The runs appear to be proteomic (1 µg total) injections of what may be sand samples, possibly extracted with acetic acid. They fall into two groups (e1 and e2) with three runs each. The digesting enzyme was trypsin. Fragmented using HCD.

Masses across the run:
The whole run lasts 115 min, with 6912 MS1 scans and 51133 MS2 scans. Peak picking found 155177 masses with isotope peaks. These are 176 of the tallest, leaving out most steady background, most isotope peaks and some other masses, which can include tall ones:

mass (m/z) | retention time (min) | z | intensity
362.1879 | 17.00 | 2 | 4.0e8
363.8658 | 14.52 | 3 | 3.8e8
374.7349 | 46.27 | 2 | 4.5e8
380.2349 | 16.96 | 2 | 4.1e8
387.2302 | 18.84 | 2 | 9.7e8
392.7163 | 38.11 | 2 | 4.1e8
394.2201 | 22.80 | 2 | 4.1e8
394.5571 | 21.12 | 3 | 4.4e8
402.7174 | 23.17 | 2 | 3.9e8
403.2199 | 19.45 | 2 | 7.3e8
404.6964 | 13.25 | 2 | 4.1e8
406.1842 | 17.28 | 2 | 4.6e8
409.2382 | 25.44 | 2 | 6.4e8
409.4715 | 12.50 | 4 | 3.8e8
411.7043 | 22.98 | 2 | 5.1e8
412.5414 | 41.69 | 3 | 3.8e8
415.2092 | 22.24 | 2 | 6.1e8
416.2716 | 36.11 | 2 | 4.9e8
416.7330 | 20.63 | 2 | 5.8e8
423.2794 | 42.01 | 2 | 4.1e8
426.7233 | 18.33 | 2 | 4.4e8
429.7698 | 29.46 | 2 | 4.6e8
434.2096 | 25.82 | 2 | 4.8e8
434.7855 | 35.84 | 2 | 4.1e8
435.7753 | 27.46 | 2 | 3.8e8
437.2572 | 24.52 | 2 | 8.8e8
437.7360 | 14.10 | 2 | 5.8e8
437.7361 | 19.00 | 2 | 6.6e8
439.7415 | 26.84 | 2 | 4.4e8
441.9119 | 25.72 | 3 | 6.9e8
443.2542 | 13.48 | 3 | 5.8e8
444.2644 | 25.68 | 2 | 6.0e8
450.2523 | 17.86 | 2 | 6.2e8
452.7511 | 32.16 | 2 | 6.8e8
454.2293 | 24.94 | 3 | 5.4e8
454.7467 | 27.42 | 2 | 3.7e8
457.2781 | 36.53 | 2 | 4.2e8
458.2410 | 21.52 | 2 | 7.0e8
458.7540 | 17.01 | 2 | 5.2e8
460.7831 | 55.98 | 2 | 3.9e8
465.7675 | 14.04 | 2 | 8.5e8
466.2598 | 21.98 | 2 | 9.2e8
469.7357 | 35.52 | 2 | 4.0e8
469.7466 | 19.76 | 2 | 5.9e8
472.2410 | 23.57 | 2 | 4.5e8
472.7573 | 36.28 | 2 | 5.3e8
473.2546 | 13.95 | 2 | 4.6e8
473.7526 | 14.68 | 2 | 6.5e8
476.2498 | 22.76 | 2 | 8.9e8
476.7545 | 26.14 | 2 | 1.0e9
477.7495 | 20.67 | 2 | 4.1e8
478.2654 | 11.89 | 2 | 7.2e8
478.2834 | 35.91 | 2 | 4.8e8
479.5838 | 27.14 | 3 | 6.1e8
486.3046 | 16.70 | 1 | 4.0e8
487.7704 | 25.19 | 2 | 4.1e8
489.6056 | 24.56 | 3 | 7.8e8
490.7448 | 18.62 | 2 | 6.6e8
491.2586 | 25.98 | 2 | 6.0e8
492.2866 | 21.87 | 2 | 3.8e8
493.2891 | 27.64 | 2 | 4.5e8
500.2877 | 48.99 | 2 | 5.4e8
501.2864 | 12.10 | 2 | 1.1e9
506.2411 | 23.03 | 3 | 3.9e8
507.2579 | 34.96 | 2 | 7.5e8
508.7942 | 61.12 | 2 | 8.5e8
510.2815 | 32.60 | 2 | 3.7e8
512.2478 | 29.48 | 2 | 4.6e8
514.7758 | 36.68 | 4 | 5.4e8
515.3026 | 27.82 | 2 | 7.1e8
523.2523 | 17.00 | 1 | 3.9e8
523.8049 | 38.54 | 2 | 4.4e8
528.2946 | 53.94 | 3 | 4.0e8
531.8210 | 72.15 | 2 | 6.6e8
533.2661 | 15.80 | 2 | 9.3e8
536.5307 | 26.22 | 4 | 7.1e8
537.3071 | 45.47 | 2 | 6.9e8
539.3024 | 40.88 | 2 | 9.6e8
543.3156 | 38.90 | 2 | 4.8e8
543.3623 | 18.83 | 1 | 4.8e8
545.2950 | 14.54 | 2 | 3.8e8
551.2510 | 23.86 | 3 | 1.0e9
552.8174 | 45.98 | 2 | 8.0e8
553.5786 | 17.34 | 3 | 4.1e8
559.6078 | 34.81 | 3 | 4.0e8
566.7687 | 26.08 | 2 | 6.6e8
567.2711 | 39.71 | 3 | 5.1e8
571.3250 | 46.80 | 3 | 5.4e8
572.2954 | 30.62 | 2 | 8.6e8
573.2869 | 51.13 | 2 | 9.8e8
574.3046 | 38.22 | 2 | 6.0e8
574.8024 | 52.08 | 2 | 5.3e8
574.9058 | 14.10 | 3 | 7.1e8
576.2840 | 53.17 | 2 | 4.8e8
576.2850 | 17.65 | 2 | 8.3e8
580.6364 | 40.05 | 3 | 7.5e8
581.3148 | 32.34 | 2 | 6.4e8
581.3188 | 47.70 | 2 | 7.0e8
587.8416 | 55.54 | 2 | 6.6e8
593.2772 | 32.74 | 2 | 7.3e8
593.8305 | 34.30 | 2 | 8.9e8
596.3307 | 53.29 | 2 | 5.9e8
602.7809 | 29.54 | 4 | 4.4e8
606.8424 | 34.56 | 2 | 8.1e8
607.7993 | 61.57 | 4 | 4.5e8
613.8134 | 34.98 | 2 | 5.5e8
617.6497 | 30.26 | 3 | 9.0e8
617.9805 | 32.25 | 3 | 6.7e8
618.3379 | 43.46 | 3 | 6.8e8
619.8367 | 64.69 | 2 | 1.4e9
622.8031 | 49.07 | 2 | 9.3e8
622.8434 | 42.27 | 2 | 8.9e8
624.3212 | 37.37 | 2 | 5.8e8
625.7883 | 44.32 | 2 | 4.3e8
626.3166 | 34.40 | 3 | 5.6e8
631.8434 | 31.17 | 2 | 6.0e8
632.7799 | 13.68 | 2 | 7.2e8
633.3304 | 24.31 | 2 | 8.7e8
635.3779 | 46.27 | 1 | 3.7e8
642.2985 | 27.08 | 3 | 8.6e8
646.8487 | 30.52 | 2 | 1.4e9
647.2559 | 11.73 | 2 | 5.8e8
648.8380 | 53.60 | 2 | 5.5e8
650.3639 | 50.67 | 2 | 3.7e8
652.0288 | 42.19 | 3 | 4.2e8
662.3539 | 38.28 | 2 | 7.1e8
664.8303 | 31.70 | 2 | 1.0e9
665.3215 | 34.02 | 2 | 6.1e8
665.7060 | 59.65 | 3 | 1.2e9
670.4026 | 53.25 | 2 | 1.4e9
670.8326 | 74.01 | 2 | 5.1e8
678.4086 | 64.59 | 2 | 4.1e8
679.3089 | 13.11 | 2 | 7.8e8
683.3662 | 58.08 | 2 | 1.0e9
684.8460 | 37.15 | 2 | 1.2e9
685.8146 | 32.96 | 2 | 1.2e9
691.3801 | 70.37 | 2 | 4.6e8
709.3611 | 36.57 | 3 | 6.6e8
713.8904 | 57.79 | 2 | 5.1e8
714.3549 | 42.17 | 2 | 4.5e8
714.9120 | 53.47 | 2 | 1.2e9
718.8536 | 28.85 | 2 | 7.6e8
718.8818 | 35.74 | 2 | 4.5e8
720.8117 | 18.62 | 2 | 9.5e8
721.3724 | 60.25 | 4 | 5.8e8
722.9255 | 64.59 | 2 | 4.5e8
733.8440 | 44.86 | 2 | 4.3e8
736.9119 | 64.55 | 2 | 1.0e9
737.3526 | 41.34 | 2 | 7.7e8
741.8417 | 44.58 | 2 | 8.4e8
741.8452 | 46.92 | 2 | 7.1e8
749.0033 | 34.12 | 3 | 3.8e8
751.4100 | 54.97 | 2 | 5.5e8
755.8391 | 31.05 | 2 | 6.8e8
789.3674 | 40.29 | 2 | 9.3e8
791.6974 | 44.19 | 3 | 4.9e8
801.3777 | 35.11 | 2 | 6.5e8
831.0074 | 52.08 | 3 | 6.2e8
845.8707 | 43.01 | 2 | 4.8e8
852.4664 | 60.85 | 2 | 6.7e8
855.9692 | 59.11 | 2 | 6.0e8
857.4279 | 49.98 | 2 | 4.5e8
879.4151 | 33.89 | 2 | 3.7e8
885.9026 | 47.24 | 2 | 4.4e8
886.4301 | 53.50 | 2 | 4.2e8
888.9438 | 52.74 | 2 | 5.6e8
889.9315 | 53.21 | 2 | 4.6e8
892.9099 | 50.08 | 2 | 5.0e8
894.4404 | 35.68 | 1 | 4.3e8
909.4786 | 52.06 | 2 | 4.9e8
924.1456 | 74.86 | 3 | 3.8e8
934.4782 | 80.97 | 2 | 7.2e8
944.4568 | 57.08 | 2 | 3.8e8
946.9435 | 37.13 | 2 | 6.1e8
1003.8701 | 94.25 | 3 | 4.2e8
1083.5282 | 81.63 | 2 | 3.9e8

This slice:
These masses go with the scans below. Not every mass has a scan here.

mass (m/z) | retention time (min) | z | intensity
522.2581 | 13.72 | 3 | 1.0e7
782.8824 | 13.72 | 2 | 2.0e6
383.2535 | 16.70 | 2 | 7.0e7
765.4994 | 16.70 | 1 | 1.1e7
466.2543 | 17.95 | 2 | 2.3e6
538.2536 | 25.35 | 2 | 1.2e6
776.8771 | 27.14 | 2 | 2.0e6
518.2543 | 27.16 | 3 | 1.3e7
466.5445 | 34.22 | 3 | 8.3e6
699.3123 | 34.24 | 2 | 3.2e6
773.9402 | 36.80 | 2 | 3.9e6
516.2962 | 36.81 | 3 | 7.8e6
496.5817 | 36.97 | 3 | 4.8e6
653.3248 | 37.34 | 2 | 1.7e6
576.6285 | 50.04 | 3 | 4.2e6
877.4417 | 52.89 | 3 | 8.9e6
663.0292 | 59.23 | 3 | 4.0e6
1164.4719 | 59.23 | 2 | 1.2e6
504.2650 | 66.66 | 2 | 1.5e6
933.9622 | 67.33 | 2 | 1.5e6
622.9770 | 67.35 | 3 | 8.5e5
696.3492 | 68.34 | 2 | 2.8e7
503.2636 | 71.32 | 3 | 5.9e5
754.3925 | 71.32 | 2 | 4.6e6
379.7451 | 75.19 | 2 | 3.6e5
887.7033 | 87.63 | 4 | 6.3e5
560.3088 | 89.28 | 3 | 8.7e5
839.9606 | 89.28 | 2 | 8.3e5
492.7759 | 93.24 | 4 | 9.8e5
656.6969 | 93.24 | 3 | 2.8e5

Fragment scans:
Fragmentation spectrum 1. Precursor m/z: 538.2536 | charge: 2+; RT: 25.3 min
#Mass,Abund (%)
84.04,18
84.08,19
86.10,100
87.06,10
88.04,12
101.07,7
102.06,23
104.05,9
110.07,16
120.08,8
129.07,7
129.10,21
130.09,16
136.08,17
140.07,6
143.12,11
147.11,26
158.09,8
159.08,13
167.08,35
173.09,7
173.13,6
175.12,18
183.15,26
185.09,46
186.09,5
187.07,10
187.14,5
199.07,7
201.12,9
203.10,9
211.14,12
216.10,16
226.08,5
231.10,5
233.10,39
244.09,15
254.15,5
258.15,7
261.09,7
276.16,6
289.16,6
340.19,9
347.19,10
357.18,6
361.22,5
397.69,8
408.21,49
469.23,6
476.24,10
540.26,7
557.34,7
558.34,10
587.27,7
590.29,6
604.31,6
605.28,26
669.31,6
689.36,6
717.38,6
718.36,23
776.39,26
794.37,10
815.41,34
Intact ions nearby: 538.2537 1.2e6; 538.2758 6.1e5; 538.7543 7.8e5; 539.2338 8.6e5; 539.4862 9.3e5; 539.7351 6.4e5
Possible sequences: {"EMPLEEAEK": "secure, 99%"}
Fragment ions:
147.11,y1
276.16,y2
347.19,y3
476.24,y4
605.28,y5
718.36,y6
815.41,y7
408.21,y7++
261.09,b2
129.10,y1-H2O
130.09,y1-NH3
258.15,y2-H2O
587.27,y5-H2O
102.06,a1
233.10,a2
183.15,int. PL-CO
211.14,int. PL
340.19,int. PLE
469.23,int. PLEE
540.26,int. PLEEA
669.31,int. PLEEAE
84.04,immonium E-H2O
84.08,immonium K-NH3
86.10,immonium L/I
104.05,immonium M

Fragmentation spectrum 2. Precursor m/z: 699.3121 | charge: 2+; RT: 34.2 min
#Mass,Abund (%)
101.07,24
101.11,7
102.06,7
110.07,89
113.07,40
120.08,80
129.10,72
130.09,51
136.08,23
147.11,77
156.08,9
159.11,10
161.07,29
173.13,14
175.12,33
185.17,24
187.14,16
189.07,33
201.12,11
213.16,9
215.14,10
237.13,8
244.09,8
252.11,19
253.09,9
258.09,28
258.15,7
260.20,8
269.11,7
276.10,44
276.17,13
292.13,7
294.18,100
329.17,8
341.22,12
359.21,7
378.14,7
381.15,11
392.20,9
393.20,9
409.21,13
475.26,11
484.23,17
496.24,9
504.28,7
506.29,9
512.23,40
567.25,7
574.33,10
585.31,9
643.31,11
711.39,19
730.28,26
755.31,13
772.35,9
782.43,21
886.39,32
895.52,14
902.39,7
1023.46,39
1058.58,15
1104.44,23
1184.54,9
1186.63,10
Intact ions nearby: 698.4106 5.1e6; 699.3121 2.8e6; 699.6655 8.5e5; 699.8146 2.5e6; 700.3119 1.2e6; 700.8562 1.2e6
Possible sequences: {"GMSVHNEFSDFK": "secure, 99%"}
Fragment ions:
147.11,y1
294.18,y2
409.21,y3
496.24,y4
643.31,y5
772.35,y6
886.39,y7
1023.46,y8
189.07,b2
276.10,b3
512.23,b5
755.31,b7
902.39,b8
1104.44,b10
129.10,y1-H2O
130.09,y1-NH3
276.17,y2-H2O
258.09,b3-H2O
161.07,a2
484.23,a5
237.13,int. VH
244.09,int. NE
252.11,int. HN
381.15,int. HNE
101.11,immonium K
102.06,immonium E
110.07,immonium H
120.08,immonium F

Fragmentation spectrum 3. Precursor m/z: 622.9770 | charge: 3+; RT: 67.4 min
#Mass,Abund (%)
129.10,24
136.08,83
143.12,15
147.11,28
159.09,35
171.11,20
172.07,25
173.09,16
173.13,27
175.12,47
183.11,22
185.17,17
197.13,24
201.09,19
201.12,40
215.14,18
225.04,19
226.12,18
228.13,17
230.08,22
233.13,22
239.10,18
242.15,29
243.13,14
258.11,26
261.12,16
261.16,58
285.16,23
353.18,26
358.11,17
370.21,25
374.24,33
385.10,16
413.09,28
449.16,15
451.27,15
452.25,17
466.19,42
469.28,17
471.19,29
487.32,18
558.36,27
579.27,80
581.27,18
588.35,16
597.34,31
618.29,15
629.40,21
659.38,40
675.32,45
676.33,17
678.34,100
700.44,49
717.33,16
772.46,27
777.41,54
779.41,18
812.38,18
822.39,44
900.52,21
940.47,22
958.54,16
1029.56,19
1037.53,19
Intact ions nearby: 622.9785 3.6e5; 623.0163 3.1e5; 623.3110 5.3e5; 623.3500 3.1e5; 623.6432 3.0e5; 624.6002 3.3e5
Possible sequences: {"NGIELTDSPYVVLC(cam)MR": "secure, 99%"}
Fragment ions:
175.12,y1
466.19,y3
579.27,y4
678.34,y5
777.41,y6
940.47,y7
1037.53,y8
172.07,b2
285.16,b3
449.16,y3-NH3
812.38,b8-H2O
136.08,immonium Y
Likely also present: QLQVQIQEAEAAALLGGK [z=3] - y1 147.11, b2 242.15, y3 261.16, b3 370.21, y4 374.24, b4 469.28, y6 558.36, y7 629.40, y8 700.44, y11 1029.56

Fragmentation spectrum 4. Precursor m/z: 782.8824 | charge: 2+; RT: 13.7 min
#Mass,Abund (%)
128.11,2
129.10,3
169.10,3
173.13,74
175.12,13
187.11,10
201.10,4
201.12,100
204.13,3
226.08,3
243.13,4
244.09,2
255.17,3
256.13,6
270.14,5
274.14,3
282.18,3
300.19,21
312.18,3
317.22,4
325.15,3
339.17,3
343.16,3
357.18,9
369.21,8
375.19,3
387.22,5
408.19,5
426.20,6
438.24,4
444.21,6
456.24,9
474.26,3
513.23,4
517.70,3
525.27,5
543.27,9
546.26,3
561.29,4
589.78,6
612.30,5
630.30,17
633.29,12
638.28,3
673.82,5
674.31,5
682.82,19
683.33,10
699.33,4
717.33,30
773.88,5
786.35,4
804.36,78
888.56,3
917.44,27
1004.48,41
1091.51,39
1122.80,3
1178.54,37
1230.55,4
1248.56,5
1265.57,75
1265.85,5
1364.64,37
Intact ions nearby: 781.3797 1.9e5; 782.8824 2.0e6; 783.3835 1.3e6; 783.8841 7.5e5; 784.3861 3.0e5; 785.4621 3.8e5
Possible sequences: {"TVVSSSSLSSSSSGHR": "secure, 99%"}
Fragment ions:
175.12,y1
312.18,y2
543.27,y5
630.30,y6
717.33,y7
804.36,y8
917.44,y9
1004.48,y10
1091.51,y11
546.26,y11++
1178.54,y12
589.78,y12++
1265.57,y13
633.29,y13++
1364.64,y14
682.82,y14++
201.12,b2
300.19,b3
387.22,b4
474.26,b5
561.29,b6
699.33,y7-H2O
786.35,y8-H2O
1248.56,y13-NH3
673.82,y14-H2O++
674.31,y14-NH3++
282.18,b3-H2O
456.24,b5-H2O
173.13,a2
773.88,prec-H2O++
169.10,int. VS-H2O
187.11,int. VS
256.13,int. VSS-H2O
274.14,int. VSS
375.19,int. SSSL

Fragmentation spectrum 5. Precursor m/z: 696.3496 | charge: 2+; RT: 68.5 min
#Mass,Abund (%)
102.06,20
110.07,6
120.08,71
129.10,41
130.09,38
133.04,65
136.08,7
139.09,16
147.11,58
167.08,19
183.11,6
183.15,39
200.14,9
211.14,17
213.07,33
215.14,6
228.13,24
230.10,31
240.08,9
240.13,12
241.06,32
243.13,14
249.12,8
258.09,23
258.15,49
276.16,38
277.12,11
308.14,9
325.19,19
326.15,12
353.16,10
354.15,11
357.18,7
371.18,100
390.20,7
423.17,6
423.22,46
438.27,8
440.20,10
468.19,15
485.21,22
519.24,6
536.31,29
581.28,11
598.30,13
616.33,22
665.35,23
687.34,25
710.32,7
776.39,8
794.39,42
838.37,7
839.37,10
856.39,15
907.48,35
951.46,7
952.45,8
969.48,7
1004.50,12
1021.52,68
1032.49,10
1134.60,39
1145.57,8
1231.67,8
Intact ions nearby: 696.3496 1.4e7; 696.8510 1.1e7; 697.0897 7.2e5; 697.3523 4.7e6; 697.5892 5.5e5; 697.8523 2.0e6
Possible sequences: {"C(cam)PLNLEELFEK": "secure, 99%"}
Fragment ions:
147.11,y1
276.16,y2
423.22,y3
536.31,y4
665.35,y5
794.39,y6
907.48,y7
1021.52,y8
1134.60,y9
1231.67,y10
616.33,y10++
258.09,b2
371.18,b3
485.21,b4
598.30,b5
856.39,b7
969.48,b8
129.10,y1-H2O
130.09,y1-NH3
258.15,y2-H2O
776.39,y6-H2O
1004.50,y8-NH3
240.08,b2-H2O
353.16,b3-H2O
468.19,b4-NH3
581.28,b5-NH3
710.32,b6-NH3
838.37,b7-H2O
839.37,b7-NH3
951.46,b8-H2O
952.45,b8-NH3
133.04,a1
230.10,a2
687.34,prec-H2O++
183.15,int. PL-CO
200.14,int. LN-CO
211.14,int. PL
215.14,int. LE-CO
228.13,int. LN
243.13,int. LE
249.12,int. FE-CO
277.12,int. FE
325.19,int. PLN
357.18,int. NLE
390.20,int. ELF
438.27,int. PLNL
519.24,int. EELF
102.06,immonium E
120.08,immonium F

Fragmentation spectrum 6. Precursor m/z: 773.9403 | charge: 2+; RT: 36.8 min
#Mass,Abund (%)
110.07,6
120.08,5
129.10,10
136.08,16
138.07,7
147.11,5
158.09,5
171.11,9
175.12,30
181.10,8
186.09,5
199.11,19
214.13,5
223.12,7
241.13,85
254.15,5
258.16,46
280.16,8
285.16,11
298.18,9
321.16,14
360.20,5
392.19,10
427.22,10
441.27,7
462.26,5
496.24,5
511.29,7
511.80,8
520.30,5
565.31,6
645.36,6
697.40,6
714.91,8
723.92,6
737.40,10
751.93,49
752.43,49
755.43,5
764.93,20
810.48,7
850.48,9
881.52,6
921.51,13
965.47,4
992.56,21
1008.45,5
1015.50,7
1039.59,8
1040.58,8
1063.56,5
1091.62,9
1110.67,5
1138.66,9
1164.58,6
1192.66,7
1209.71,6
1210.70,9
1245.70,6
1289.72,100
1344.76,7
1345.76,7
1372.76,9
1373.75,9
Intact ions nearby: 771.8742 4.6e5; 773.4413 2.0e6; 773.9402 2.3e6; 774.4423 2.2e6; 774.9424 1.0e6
Possible sequences: {"TRPTVAALATGVAYR": "secure, 99%"}
Fragment ions:
175.12,y1
565.31,y5
737.40,y7
850.48,y8
921.51,y9
992.56,y10
1091.62,y11
1192.66,y12
1289.72,y13
645.36,y13++
258.16,b2
697.40,b7
810.48,b8
881.52,b9
441.27,b9++
1039.59,b11
520.30,b11++
1138.66,b12
1209.71,b13
1372.76,b14
158.09,y1-NH3
321.16,y2-NH3
392.19,y3-NH3
360.20,y7-H2O++
714.91,y14-NH3++
241.13,b2-NH3
511.29,b11-H2O++
511.80,b11-NH3++
1344.76,a14
764.93,prec-H2O++
171.11,int. VA
181.10,int. PT-H2O
199.11,int. PT
280.16,int. PTV-H2O
298.18,int. PTV
136.08,immonium Y
1345.76,a14 iso1
1373.75,b14 iso1

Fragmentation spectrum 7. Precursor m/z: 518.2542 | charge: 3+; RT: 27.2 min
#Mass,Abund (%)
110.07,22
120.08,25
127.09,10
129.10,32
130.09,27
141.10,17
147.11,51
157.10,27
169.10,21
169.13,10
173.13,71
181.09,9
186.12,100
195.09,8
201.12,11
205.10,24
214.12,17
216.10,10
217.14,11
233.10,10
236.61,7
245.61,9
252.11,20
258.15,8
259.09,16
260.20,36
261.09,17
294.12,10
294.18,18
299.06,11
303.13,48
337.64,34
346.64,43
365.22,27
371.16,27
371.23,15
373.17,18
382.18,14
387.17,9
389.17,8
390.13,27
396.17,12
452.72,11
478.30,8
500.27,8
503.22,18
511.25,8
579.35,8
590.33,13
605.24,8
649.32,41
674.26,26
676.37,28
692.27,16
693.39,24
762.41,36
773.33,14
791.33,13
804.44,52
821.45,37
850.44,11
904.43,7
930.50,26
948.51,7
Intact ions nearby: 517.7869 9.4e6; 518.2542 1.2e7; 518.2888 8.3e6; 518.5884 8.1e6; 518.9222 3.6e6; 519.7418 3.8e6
Possible sequences: {"HNHTDSVLMEEIK": "secure, 99%"}
Fragment ions:
147.11,y1
260.20,y2
649.32,y5
762.41,y6
948.51,y8
252.11,b2
389.17,b3
195.09,b3++
245.61,b4++
605.24,b5
303.13,b5++
692.27,b6
346.64,b6++
396.17,b7++
904.43,b8
452.72,b8++
129.10,y1-H2O
130.09,y1-NH3
371.23,y3-H2O
500.27,y4-H2O
930.50,y8-H2O
371.16,b3-H2O
236.61,b4-H2O++
294.12,b5-H2O++
674.26,b6-H2O
337.64,b6-H2O++
773.33,b7-H2O
387.17,b7-H2O++
233.10,int. ME-CO
259.09,int. EE
261.09,int. ME
390.13,int. MEE
503.22,int. LMEE
110.07,immonium H
Likely also present: NVQNTIAFK [z=2] - b2 214.12, y2 294.18, y3 365.22, y4 478.30, y5 579.35, y6 693.39, y7 821.45

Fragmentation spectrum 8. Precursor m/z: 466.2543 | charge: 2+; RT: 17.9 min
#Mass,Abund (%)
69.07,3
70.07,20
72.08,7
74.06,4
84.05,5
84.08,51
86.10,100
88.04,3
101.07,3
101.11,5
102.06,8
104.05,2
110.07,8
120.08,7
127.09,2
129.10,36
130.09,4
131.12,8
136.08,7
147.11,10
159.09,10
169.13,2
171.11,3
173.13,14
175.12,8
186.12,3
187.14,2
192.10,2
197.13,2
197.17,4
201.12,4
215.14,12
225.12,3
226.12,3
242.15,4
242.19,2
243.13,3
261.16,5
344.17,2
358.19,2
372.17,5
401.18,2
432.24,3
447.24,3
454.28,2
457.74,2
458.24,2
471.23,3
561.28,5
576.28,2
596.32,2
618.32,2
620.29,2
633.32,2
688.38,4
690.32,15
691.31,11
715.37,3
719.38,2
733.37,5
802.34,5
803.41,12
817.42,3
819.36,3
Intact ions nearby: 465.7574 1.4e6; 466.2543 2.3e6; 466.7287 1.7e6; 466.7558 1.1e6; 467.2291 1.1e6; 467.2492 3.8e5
Possible sequences: {"KLEEAWR": "secure, 98%"}
Fragment ions:
175.12,y1
432.24,y3
561.28,y4
690.32,y5
803.41,y6
242.19,b2
344.17,y2-NH3
101.11,a1
457.74,prec-NH3++
84.05,immonium E-H2O
84.08,immonium K-NH3
86.10,immonium L/I
102.06,immonium E
159.09,immonium W
458.24,prec-NH3++ iso1

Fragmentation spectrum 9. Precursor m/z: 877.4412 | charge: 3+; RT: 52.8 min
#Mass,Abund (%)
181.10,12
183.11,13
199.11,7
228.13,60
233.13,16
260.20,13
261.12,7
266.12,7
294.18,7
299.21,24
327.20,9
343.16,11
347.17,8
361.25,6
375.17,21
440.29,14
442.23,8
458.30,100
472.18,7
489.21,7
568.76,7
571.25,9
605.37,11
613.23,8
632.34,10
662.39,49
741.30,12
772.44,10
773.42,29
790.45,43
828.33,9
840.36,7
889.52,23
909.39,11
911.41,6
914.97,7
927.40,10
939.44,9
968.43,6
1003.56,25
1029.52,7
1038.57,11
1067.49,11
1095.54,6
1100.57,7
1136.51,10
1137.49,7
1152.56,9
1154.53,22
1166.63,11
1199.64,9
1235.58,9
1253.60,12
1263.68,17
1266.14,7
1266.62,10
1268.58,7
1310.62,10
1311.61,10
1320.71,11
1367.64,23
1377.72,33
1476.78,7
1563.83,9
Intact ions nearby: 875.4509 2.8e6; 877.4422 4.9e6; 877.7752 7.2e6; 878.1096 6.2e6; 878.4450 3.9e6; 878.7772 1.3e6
Possible sequences: {"VGAVDMTQHQSVGGPYNVQGFPTLK": "secure, 99%"}
Fragment ions:
260.20,y2
361.25,y3
458.30,y4
605.37,y5
662.39,y6
790.45,y7
889.52,y8
1003.56,y9
1166.63,y10
1263.68,y11
632.34,y11++
1320.71,y12
1377.72,y13
1476.78,y14
1563.83,y15
914.97,y17++
1029.52,y19++
1152.56,y21++
228.13,b3
327.20,b4
442.23,b5
939.44,b9
1067.49,b10
1154.53,b11
1253.60,b12
1310.62,b13
1367.64,b14
440.29,y4-H2O
294.18,y5-H2O++
772.44,y7-H2O
773.42,y7-NH3
1136.51,b11-H2O
1137.49,b11-NH3
568.76,b11-H2O++
1235.58,b12-H2O
299.21,a4
181.10,int. PT-H2O
199.11,int. PT
233.13,int. PY-CO
261.12,int. PY
266.12,int. QH
343.16,int. GAVD
375.17,int. PYN
1311.61,b13 iso1

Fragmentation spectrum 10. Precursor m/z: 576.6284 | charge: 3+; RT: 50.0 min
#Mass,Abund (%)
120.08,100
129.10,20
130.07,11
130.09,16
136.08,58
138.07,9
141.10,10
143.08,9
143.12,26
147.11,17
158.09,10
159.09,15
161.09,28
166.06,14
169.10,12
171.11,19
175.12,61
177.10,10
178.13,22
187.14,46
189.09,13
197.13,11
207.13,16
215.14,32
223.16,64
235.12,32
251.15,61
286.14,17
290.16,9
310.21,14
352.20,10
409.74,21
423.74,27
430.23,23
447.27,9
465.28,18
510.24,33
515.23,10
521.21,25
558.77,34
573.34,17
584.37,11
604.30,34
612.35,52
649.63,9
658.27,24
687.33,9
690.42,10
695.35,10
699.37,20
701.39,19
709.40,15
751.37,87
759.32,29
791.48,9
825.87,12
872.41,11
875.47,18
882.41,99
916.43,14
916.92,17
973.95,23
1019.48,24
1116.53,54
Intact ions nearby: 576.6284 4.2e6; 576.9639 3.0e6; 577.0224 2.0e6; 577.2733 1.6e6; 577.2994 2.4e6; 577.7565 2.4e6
Possible sequences: {"HLTLFPHMFSNVER": "secure, 99%"}
Fragment ions:
175.12,y1
604.30,y5
751.37,y6
882.41,y7
1019.48,y8
510.24,y8++
1116.53,y9
558.77,y9++
251.15,b2
352.20,b3
465.28,b4
612.35,b5
709.40,b6
423.74,b7++
158.09,y1-NH3
447.27,b4-H2O
223.16,a2
187.14,int. LT-CO
197.13,int. LT-H2O
207.13,int. PH-CO
215.14,int. LT
235.12,int. PH
120.08,immonium F

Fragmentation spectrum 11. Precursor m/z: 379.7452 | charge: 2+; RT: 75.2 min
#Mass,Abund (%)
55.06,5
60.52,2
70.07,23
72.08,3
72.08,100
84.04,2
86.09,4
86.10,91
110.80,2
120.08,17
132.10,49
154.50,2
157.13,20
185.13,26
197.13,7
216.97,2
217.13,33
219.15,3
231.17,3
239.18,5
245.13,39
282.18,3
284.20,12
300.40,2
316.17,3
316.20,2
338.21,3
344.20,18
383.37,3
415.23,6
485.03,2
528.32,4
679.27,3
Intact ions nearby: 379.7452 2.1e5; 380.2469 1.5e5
Possible sequences: {"AIVPFVL": "favoured, 80%", "ALVPFVL": "outside chance, 10%"}
The I/L forms fit the peaks equally well.
Fragment ions, assuming the first:
132.10,y1
231.17,y2
185.13,b2
284.20,b3
528.32,b5
157.13,a2
197.13,int. VP
217.13,int. PF-CO
245.13,int. PF
344.20,int. VPF
70.07,immonium P
72.08,immonium V
86.10,immonium L/I
120.08,immonium F

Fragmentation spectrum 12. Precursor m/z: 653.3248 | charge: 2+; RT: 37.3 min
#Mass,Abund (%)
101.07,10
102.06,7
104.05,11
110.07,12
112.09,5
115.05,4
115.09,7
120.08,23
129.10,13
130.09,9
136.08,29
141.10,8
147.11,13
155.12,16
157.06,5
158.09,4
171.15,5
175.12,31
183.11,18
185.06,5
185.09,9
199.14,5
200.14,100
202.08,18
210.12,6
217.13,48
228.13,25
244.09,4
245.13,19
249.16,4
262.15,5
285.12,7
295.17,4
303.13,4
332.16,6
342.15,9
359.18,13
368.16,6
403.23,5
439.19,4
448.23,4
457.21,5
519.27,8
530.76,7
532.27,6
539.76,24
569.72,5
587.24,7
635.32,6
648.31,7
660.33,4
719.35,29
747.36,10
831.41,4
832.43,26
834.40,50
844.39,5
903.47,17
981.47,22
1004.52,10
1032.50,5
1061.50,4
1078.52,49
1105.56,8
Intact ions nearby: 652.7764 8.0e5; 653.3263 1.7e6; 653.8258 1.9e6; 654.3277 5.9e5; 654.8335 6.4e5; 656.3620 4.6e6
Possible sequences: {"NIPFSSQEIDR": "secure, 99%"}
Fragment ions:
175.12,y1
403.23,y3
532.27,y4
660.33,y5
834.40,y7
981.47,y8
1078.52,y9
539.76,y9++
228.13,b2
158.09,y1-NH3
1061.50,y9-NH3
530.76,y9-H2O++
210.12,b2-H2O
200.14,a2
217.13,int. PF-CO
245.13,int. PF
285.12,int. SSQ-H2O
303.13,int. SSQ
332.16,int. PFS
101.07,immonium Q
102.06,immonium E
112.09,immonium R-NH3
120.08,immonium F

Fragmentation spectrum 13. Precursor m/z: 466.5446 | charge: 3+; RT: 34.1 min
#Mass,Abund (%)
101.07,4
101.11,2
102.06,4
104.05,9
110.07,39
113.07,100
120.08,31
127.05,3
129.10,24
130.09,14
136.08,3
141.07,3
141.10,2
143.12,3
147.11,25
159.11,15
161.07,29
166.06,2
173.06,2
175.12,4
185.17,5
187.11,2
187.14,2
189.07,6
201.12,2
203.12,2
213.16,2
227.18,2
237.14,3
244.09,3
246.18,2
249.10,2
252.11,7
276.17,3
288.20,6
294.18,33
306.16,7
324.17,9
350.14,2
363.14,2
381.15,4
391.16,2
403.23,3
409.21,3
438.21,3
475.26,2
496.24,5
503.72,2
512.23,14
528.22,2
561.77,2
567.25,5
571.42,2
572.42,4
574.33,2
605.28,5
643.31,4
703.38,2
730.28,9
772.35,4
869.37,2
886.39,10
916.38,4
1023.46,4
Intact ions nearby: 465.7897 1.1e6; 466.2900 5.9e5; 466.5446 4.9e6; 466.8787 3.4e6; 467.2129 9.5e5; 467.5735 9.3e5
Same neutral mass as scan 2, in a different charge state and at about the same time. The peaks in common include scan 2's y1, y2, y3, y4, y5, y6, y7 and y8.
Possible sequences: {"GMSVHNEFSDFK": "secure, 99%"}
Fragment ions:
147.11,y1
294.18,y2
409.21,y3
496.24,y4
643.31,y5
772.35,y6
886.39,y7
1023.46,y8
561.77,y9++
605.28,y10++
189.07,b2
512.23,b5
129.10,y1-H2O
130.09,y1-NH3
276.17,y2-H2O
869.37,y7-NH3
503.72,y8-NH3++
161.07,a2
159.11,int. SV-CO
187.11,int. SV
237.14,int. VH
244.09,int. NE
252.11,int. HN
306.16,int. SVH-H2O
324.17,int. SVH
350.14,int. FSD
363.14,int. HNE-H2O
381.15,int. HNE
391.16,int. NEF
438.21,int. SVHN
528.22,int. HNEF
101.11,immonium K
102.06,immonium E
104.05,immonium M
110.07,immonium H
120.08,immonium F

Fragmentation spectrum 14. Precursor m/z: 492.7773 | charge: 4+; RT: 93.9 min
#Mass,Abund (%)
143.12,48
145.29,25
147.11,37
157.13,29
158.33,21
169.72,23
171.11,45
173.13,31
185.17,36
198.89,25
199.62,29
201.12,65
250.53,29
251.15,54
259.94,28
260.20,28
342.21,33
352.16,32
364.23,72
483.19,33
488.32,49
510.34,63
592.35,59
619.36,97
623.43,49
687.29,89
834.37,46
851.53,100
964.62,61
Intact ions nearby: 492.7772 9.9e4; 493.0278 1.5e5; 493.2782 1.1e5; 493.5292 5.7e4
Possible sequences: {"MVHDFGFAVLDILHLLK": "secure, 99%"}
Fragment ions:
147.11,y1
260.20,y2
510.34,y4
623.43,y5
851.53,y7
964.62,y8
483.19,b4
687.29,b6
834.37,b7
352.16,int. VHD
364.23,int. ILH

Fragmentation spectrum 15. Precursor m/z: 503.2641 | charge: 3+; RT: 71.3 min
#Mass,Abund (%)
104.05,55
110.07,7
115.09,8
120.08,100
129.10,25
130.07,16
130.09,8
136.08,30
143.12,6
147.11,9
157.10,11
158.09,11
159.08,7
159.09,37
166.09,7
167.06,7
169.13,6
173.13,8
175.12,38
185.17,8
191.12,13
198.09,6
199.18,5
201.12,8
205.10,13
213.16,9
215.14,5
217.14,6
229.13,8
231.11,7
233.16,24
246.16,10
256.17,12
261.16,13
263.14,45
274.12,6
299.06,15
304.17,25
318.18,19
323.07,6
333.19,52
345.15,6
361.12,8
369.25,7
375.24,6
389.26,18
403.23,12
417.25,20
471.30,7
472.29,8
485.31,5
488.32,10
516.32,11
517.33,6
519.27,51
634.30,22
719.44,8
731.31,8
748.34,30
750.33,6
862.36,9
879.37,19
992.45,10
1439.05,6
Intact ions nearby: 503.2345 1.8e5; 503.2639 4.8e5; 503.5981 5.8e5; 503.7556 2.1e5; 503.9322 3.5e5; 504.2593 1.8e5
Possible sequences: {"IFGVVLMNDWSAR": "secure, 99%"}
Fragment ions:
175.12,y1
246.16,y2
333.19,y3
519.27,y4
634.30,y5
748.34,y6
879.37,y7
992.45,y8
261.16,b2
318.18,b3
417.25,b4
516.32,b5
158.09,y1-NH3
229.13,y2-NH3
731.31,y6-NH3
862.36,y7-NH3
233.16,a2
389.26,a4
488.32,a5
129.10,int. GV-CO
157.10,int. GV
185.17,int. VL-CO
205.10,int. FG
213.16,int. VL
256.17,int. GVV
274.12,int. WS
304.17,int. FGV
345.15,int. WSA
361.12,int. MND
369.25,int. GVVL
403.23,int. FGVV
104.05,immonium M
120.08,immonium F
159.09,immonium W

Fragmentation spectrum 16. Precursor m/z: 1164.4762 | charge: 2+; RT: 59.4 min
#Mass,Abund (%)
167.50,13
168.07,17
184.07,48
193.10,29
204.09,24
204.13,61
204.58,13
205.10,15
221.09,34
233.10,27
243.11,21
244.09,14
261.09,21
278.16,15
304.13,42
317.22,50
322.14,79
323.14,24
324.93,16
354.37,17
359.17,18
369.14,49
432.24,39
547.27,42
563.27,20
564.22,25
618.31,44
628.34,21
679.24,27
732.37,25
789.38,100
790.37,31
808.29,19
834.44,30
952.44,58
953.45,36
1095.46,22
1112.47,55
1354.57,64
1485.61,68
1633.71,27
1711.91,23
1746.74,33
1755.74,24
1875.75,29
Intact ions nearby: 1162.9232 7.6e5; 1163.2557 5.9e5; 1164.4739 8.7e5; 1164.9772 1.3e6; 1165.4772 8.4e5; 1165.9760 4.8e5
Possible sequences: {"GYTMENFMNQC(cam)YGNADDLGK": "secure, 99%"}
Fragment ions:
204.13,y2
317.22,y3
432.24,y4
547.27,y5
618.31,y6
789.38,y8
952.44,y9
1112.47,y10
1354.57,y12
1485.61,y13
1746.74,y15
1875.75,y16
221.09,b2
322.14,b3
1095.46,y10-NH3
304.13,b3-H2O
564.22,b5-H2O
679.24,b6-NH3
193.10,a2
205.10,int. TM-CO
233.10,int. TM
243.11,int. NQ
244.09,int. EN
261.09,int. ME

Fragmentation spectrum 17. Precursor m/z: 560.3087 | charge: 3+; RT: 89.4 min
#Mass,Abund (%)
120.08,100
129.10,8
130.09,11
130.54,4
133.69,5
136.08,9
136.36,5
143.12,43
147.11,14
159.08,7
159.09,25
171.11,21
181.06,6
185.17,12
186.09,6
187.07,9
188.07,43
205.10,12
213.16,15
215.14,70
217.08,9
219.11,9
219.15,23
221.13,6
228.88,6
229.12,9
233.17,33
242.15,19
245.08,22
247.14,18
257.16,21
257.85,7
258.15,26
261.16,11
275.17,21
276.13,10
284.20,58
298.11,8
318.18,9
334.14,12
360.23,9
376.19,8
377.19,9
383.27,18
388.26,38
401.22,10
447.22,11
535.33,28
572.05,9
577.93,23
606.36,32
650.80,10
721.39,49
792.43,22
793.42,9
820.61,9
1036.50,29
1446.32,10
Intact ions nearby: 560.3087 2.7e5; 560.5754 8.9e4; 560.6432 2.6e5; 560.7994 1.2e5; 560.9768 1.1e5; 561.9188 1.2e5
Possible sequences: {"GLIVFIDEADAFLQK": "secure, 99%"}
Fragment ions:
147.11,y1
275.17,y2
388.26,y3
535.33,y4
606.36,y5
721.39,y6
792.43,y7
1036.50,y9
171.11,b2
284.20,b3
383.27,b4
129.10,y1-H2O
130.09,y1-NH3
257.16,y2-H2O
258.15,y2-NH3
143.12,a2
159.08,int. AD-CO
185.17,int. IV-CO
187.07,int. AD
213.16,int. IV
217.08,int. DE-CO
219.11,int. AF
219.15,int. VF-CO
229.12,int. ID
233.17,int. FI-CO
242.15,int. LQ
245.08,int. DE
247.14,int. VF
261.16,int. FI
334.14,int. DAF
360.23,int. IVF
376.19,int. FID
447.22,int. DAFL
120.08,immonium F

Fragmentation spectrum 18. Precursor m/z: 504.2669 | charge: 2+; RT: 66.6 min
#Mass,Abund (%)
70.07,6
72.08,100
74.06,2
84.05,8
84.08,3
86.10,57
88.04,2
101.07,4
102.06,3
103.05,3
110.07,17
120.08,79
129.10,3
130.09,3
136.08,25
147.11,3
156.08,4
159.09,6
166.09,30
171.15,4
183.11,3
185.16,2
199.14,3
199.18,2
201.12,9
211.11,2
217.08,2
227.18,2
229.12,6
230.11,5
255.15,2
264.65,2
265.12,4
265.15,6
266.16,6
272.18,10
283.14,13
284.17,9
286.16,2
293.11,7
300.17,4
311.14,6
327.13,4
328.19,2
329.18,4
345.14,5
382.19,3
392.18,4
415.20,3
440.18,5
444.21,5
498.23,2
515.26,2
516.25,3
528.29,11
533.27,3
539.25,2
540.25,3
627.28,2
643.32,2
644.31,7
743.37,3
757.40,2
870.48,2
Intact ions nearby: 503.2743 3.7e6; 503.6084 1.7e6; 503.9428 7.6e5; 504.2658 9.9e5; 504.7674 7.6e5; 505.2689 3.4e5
Possible sequences: {"WIDTQVVF": "favoured, 80%"}
Fragment ions:
166.09,y1
265.15,y2
300.17,b2
415.20,b3
516.25,b4
644.31,b5
743.37,b6
498.23,b4-H2O
627.28,b5-NH3
272.18,a2
171.15,int. VV-CO
199.14,int. VV
201.12,int. ID-CO
217.08,int. DT
229.12,int. ID
230.11,int. TQ
327.13,int. DTQ-H2O
329.18,int. TQV
345.14,int. DTQ
444.21,int. DTQV
72.08,immonium V
74.06,immonium T
84.05,immonium Q-NH3
86.10,immonium L/I
88.04,immonium D
101.07,immonium Q
120.08,immonium F
159.09,immonium W

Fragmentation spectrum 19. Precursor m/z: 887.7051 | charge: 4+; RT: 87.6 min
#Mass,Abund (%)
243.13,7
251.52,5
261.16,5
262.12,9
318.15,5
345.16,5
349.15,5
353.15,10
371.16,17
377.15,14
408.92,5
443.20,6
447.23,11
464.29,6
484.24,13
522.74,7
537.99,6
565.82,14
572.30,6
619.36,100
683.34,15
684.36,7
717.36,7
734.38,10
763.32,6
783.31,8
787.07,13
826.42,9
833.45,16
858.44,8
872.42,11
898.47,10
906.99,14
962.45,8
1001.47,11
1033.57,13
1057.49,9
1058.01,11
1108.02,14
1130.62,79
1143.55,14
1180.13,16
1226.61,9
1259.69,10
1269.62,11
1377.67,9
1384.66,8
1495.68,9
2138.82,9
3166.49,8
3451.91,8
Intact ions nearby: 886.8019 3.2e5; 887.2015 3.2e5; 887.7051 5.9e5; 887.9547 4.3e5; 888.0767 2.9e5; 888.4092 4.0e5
Possible sequences: {"TNSEETTPIAVTWGVFPGSEIAQPTVVDPLSFR as its M+2 isotope": "probable, 90%"}
Fragment ions:
619.36,y5
734.38,y6
833.45,y7
1033.57,y9
1130.62,y10
565.82,y10++
858.44,y16++
906.99,y17++
763.32,b7
1143.55,b11
717.36,y6-NH3
898.47,y17-NH3++
1226.61,b12-H2O
243.13,int. EI
345.16,int. TWG
371.16,int. PGSE
484.24,int. PGSEI

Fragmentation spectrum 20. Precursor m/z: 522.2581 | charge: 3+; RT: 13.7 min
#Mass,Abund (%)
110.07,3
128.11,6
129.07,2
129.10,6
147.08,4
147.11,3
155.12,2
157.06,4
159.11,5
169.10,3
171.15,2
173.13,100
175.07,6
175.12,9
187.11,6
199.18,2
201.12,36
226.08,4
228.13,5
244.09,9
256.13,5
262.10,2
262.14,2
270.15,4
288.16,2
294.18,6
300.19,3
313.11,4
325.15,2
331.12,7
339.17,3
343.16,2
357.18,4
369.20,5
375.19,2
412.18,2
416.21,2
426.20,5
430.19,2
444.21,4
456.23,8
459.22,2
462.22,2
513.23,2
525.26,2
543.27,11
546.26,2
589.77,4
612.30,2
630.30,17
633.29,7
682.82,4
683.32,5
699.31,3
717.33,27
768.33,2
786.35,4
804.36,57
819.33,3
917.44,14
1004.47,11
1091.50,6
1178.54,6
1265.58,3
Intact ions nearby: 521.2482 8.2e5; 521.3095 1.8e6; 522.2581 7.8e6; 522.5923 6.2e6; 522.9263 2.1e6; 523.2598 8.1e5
The same neutral mass as scan 4, at another charge and at about the same time. Shared peaks include scan 4's y10, y11, y11++, y12, y12++, y13, y13++ and y14++.
Possible sequences: {"TVVSSSSLSSSSSGHR": "secure, 99%"}
Fragment ions:
175.12,y1
369.20,y3
456.23,y4
543.27,y5
630.30,y6
717.33,y7
804.36,y8
917.44,y9
459.22,y9++
1004.47,y10
1091.50,y11
546.26,y11++
1178.54,y12
589.77,y12++
1265.58,y13
633.29,y13++
682.82,y14++
201.12,b2
300.19,b3
699.31,y7-H2O
786.35,y8-H2O
173.13,a2
147.08,int. SS-CO
157.06,int. SS-H2O
159.11,int. VS-CO
169.10,int. VS-H2O
175.07,int. SS
187.11,int. VS
244.09,int. SSS-H2O
262.10,int. SSS
270.15,int. SSL-H2O
288.16,int. SSL
110.07,immonium H
683.32,y14++ iso1

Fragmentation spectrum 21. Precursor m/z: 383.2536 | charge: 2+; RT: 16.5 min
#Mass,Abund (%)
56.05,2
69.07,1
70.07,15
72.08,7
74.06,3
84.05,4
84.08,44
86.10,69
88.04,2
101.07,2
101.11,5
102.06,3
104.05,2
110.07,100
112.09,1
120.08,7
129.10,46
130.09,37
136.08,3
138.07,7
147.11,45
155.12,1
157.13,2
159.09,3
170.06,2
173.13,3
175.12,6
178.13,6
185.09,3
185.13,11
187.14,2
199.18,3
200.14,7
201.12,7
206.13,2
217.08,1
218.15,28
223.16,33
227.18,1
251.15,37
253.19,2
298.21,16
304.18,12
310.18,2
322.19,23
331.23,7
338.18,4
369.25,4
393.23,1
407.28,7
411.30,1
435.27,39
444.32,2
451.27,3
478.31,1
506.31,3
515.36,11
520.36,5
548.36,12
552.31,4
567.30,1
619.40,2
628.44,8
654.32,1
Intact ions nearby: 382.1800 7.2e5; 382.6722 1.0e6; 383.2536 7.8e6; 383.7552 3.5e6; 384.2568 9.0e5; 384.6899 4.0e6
Possible sequences: {"HLALIAK": "secure, 99%"}
Fragment ions:
147.11,y1
218.15,y2
331.23,y3
444.32,y4
515.36,y5
628.44,y6
251.15,b2
322.19,b3
435.27,b4
548.36,b5
619.40,b6
129.10,y1-H2O
130.09,y1-NH3
200.14,y2-H2O
201.12,y2-NH3
304.18,b3-H2O
223.16,a2
407.28,a4
520.36,a5
157.13,int. LA-CO
185.13,int. LA
199.18,int. LI-CO
227.18,int. LI
298.21,int. LAL
369.25,int. ALIA
411.30,int. LALI
84.08,immonium K-NH3
86.10,immonium L/I
101.11,immonium K
110.07,immonium H

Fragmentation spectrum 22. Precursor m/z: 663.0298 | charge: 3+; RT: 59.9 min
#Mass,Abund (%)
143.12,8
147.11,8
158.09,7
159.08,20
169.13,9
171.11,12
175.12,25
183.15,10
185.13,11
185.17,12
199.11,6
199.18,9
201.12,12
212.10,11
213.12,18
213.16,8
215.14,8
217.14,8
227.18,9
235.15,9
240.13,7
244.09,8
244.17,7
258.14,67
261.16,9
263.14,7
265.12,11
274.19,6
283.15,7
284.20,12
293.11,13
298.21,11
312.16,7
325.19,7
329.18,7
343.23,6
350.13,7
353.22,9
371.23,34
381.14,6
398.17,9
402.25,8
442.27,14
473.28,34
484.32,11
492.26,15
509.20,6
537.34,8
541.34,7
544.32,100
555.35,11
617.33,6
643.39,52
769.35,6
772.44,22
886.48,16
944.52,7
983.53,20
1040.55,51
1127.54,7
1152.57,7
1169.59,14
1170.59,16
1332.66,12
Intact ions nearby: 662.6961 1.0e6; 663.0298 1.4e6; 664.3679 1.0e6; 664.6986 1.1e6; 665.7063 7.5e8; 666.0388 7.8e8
Possible sequences: no confident match

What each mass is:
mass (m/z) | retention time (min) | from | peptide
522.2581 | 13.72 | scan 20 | TVVSSSSLSSSSSGHR
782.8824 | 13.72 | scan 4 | TVVSSSSLSSSSSGHR
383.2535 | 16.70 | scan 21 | HLALIAK
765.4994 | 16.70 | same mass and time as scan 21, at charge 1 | HLALIAK
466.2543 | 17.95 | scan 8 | KLEEAWR
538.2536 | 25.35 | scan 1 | EMPLEEAEK
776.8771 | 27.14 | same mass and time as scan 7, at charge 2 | HNHTDSVLMEEIK
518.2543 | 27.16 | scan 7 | HNHTDSVLMEEIK
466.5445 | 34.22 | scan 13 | GMSVHNEFSDFK
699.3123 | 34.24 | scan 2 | GMSVHNEFSDFK
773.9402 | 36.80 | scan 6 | TRPTVAALATGVAYR
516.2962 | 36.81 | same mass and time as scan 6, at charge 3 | TRPTVAALATGVAYR
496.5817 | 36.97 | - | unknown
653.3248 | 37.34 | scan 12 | NIPFSSQEIDR
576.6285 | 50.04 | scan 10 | HLTLFPHMFSNVER
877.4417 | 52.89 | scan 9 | VGAVDMTQHQSVGGPYNVQGFPTLK
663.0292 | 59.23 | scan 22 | unknown
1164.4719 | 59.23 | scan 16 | GYTMENFMNQC(cam)YGNADDLGK
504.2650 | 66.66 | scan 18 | WIDTQVVF (uncertain)
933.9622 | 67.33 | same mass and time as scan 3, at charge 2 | NGIELTDSPYVVLC(cam)MR
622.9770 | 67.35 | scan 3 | NGIELTDSPYVVLC(cam)MR
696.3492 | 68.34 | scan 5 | C(cam)PLNLEELFEK
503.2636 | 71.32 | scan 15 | IFGVVLMNDWSAR
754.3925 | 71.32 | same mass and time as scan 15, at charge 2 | IFGVVLMNDWSAR
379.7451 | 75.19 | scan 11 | AIVPFVL (I or L uncertain)
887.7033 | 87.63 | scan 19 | TNSEETTPIAVTWGVFPGSEIAQPTVVDPLSFR as its M+2 isotope
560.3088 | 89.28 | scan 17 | GLIVFIDEADAFLQK
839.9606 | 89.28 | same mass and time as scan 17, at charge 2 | GLIVFIDEADAFLQK
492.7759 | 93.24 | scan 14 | MVHDFGFAVLDILHLLK
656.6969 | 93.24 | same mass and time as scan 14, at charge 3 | MVHDFGFAVLDILHLLK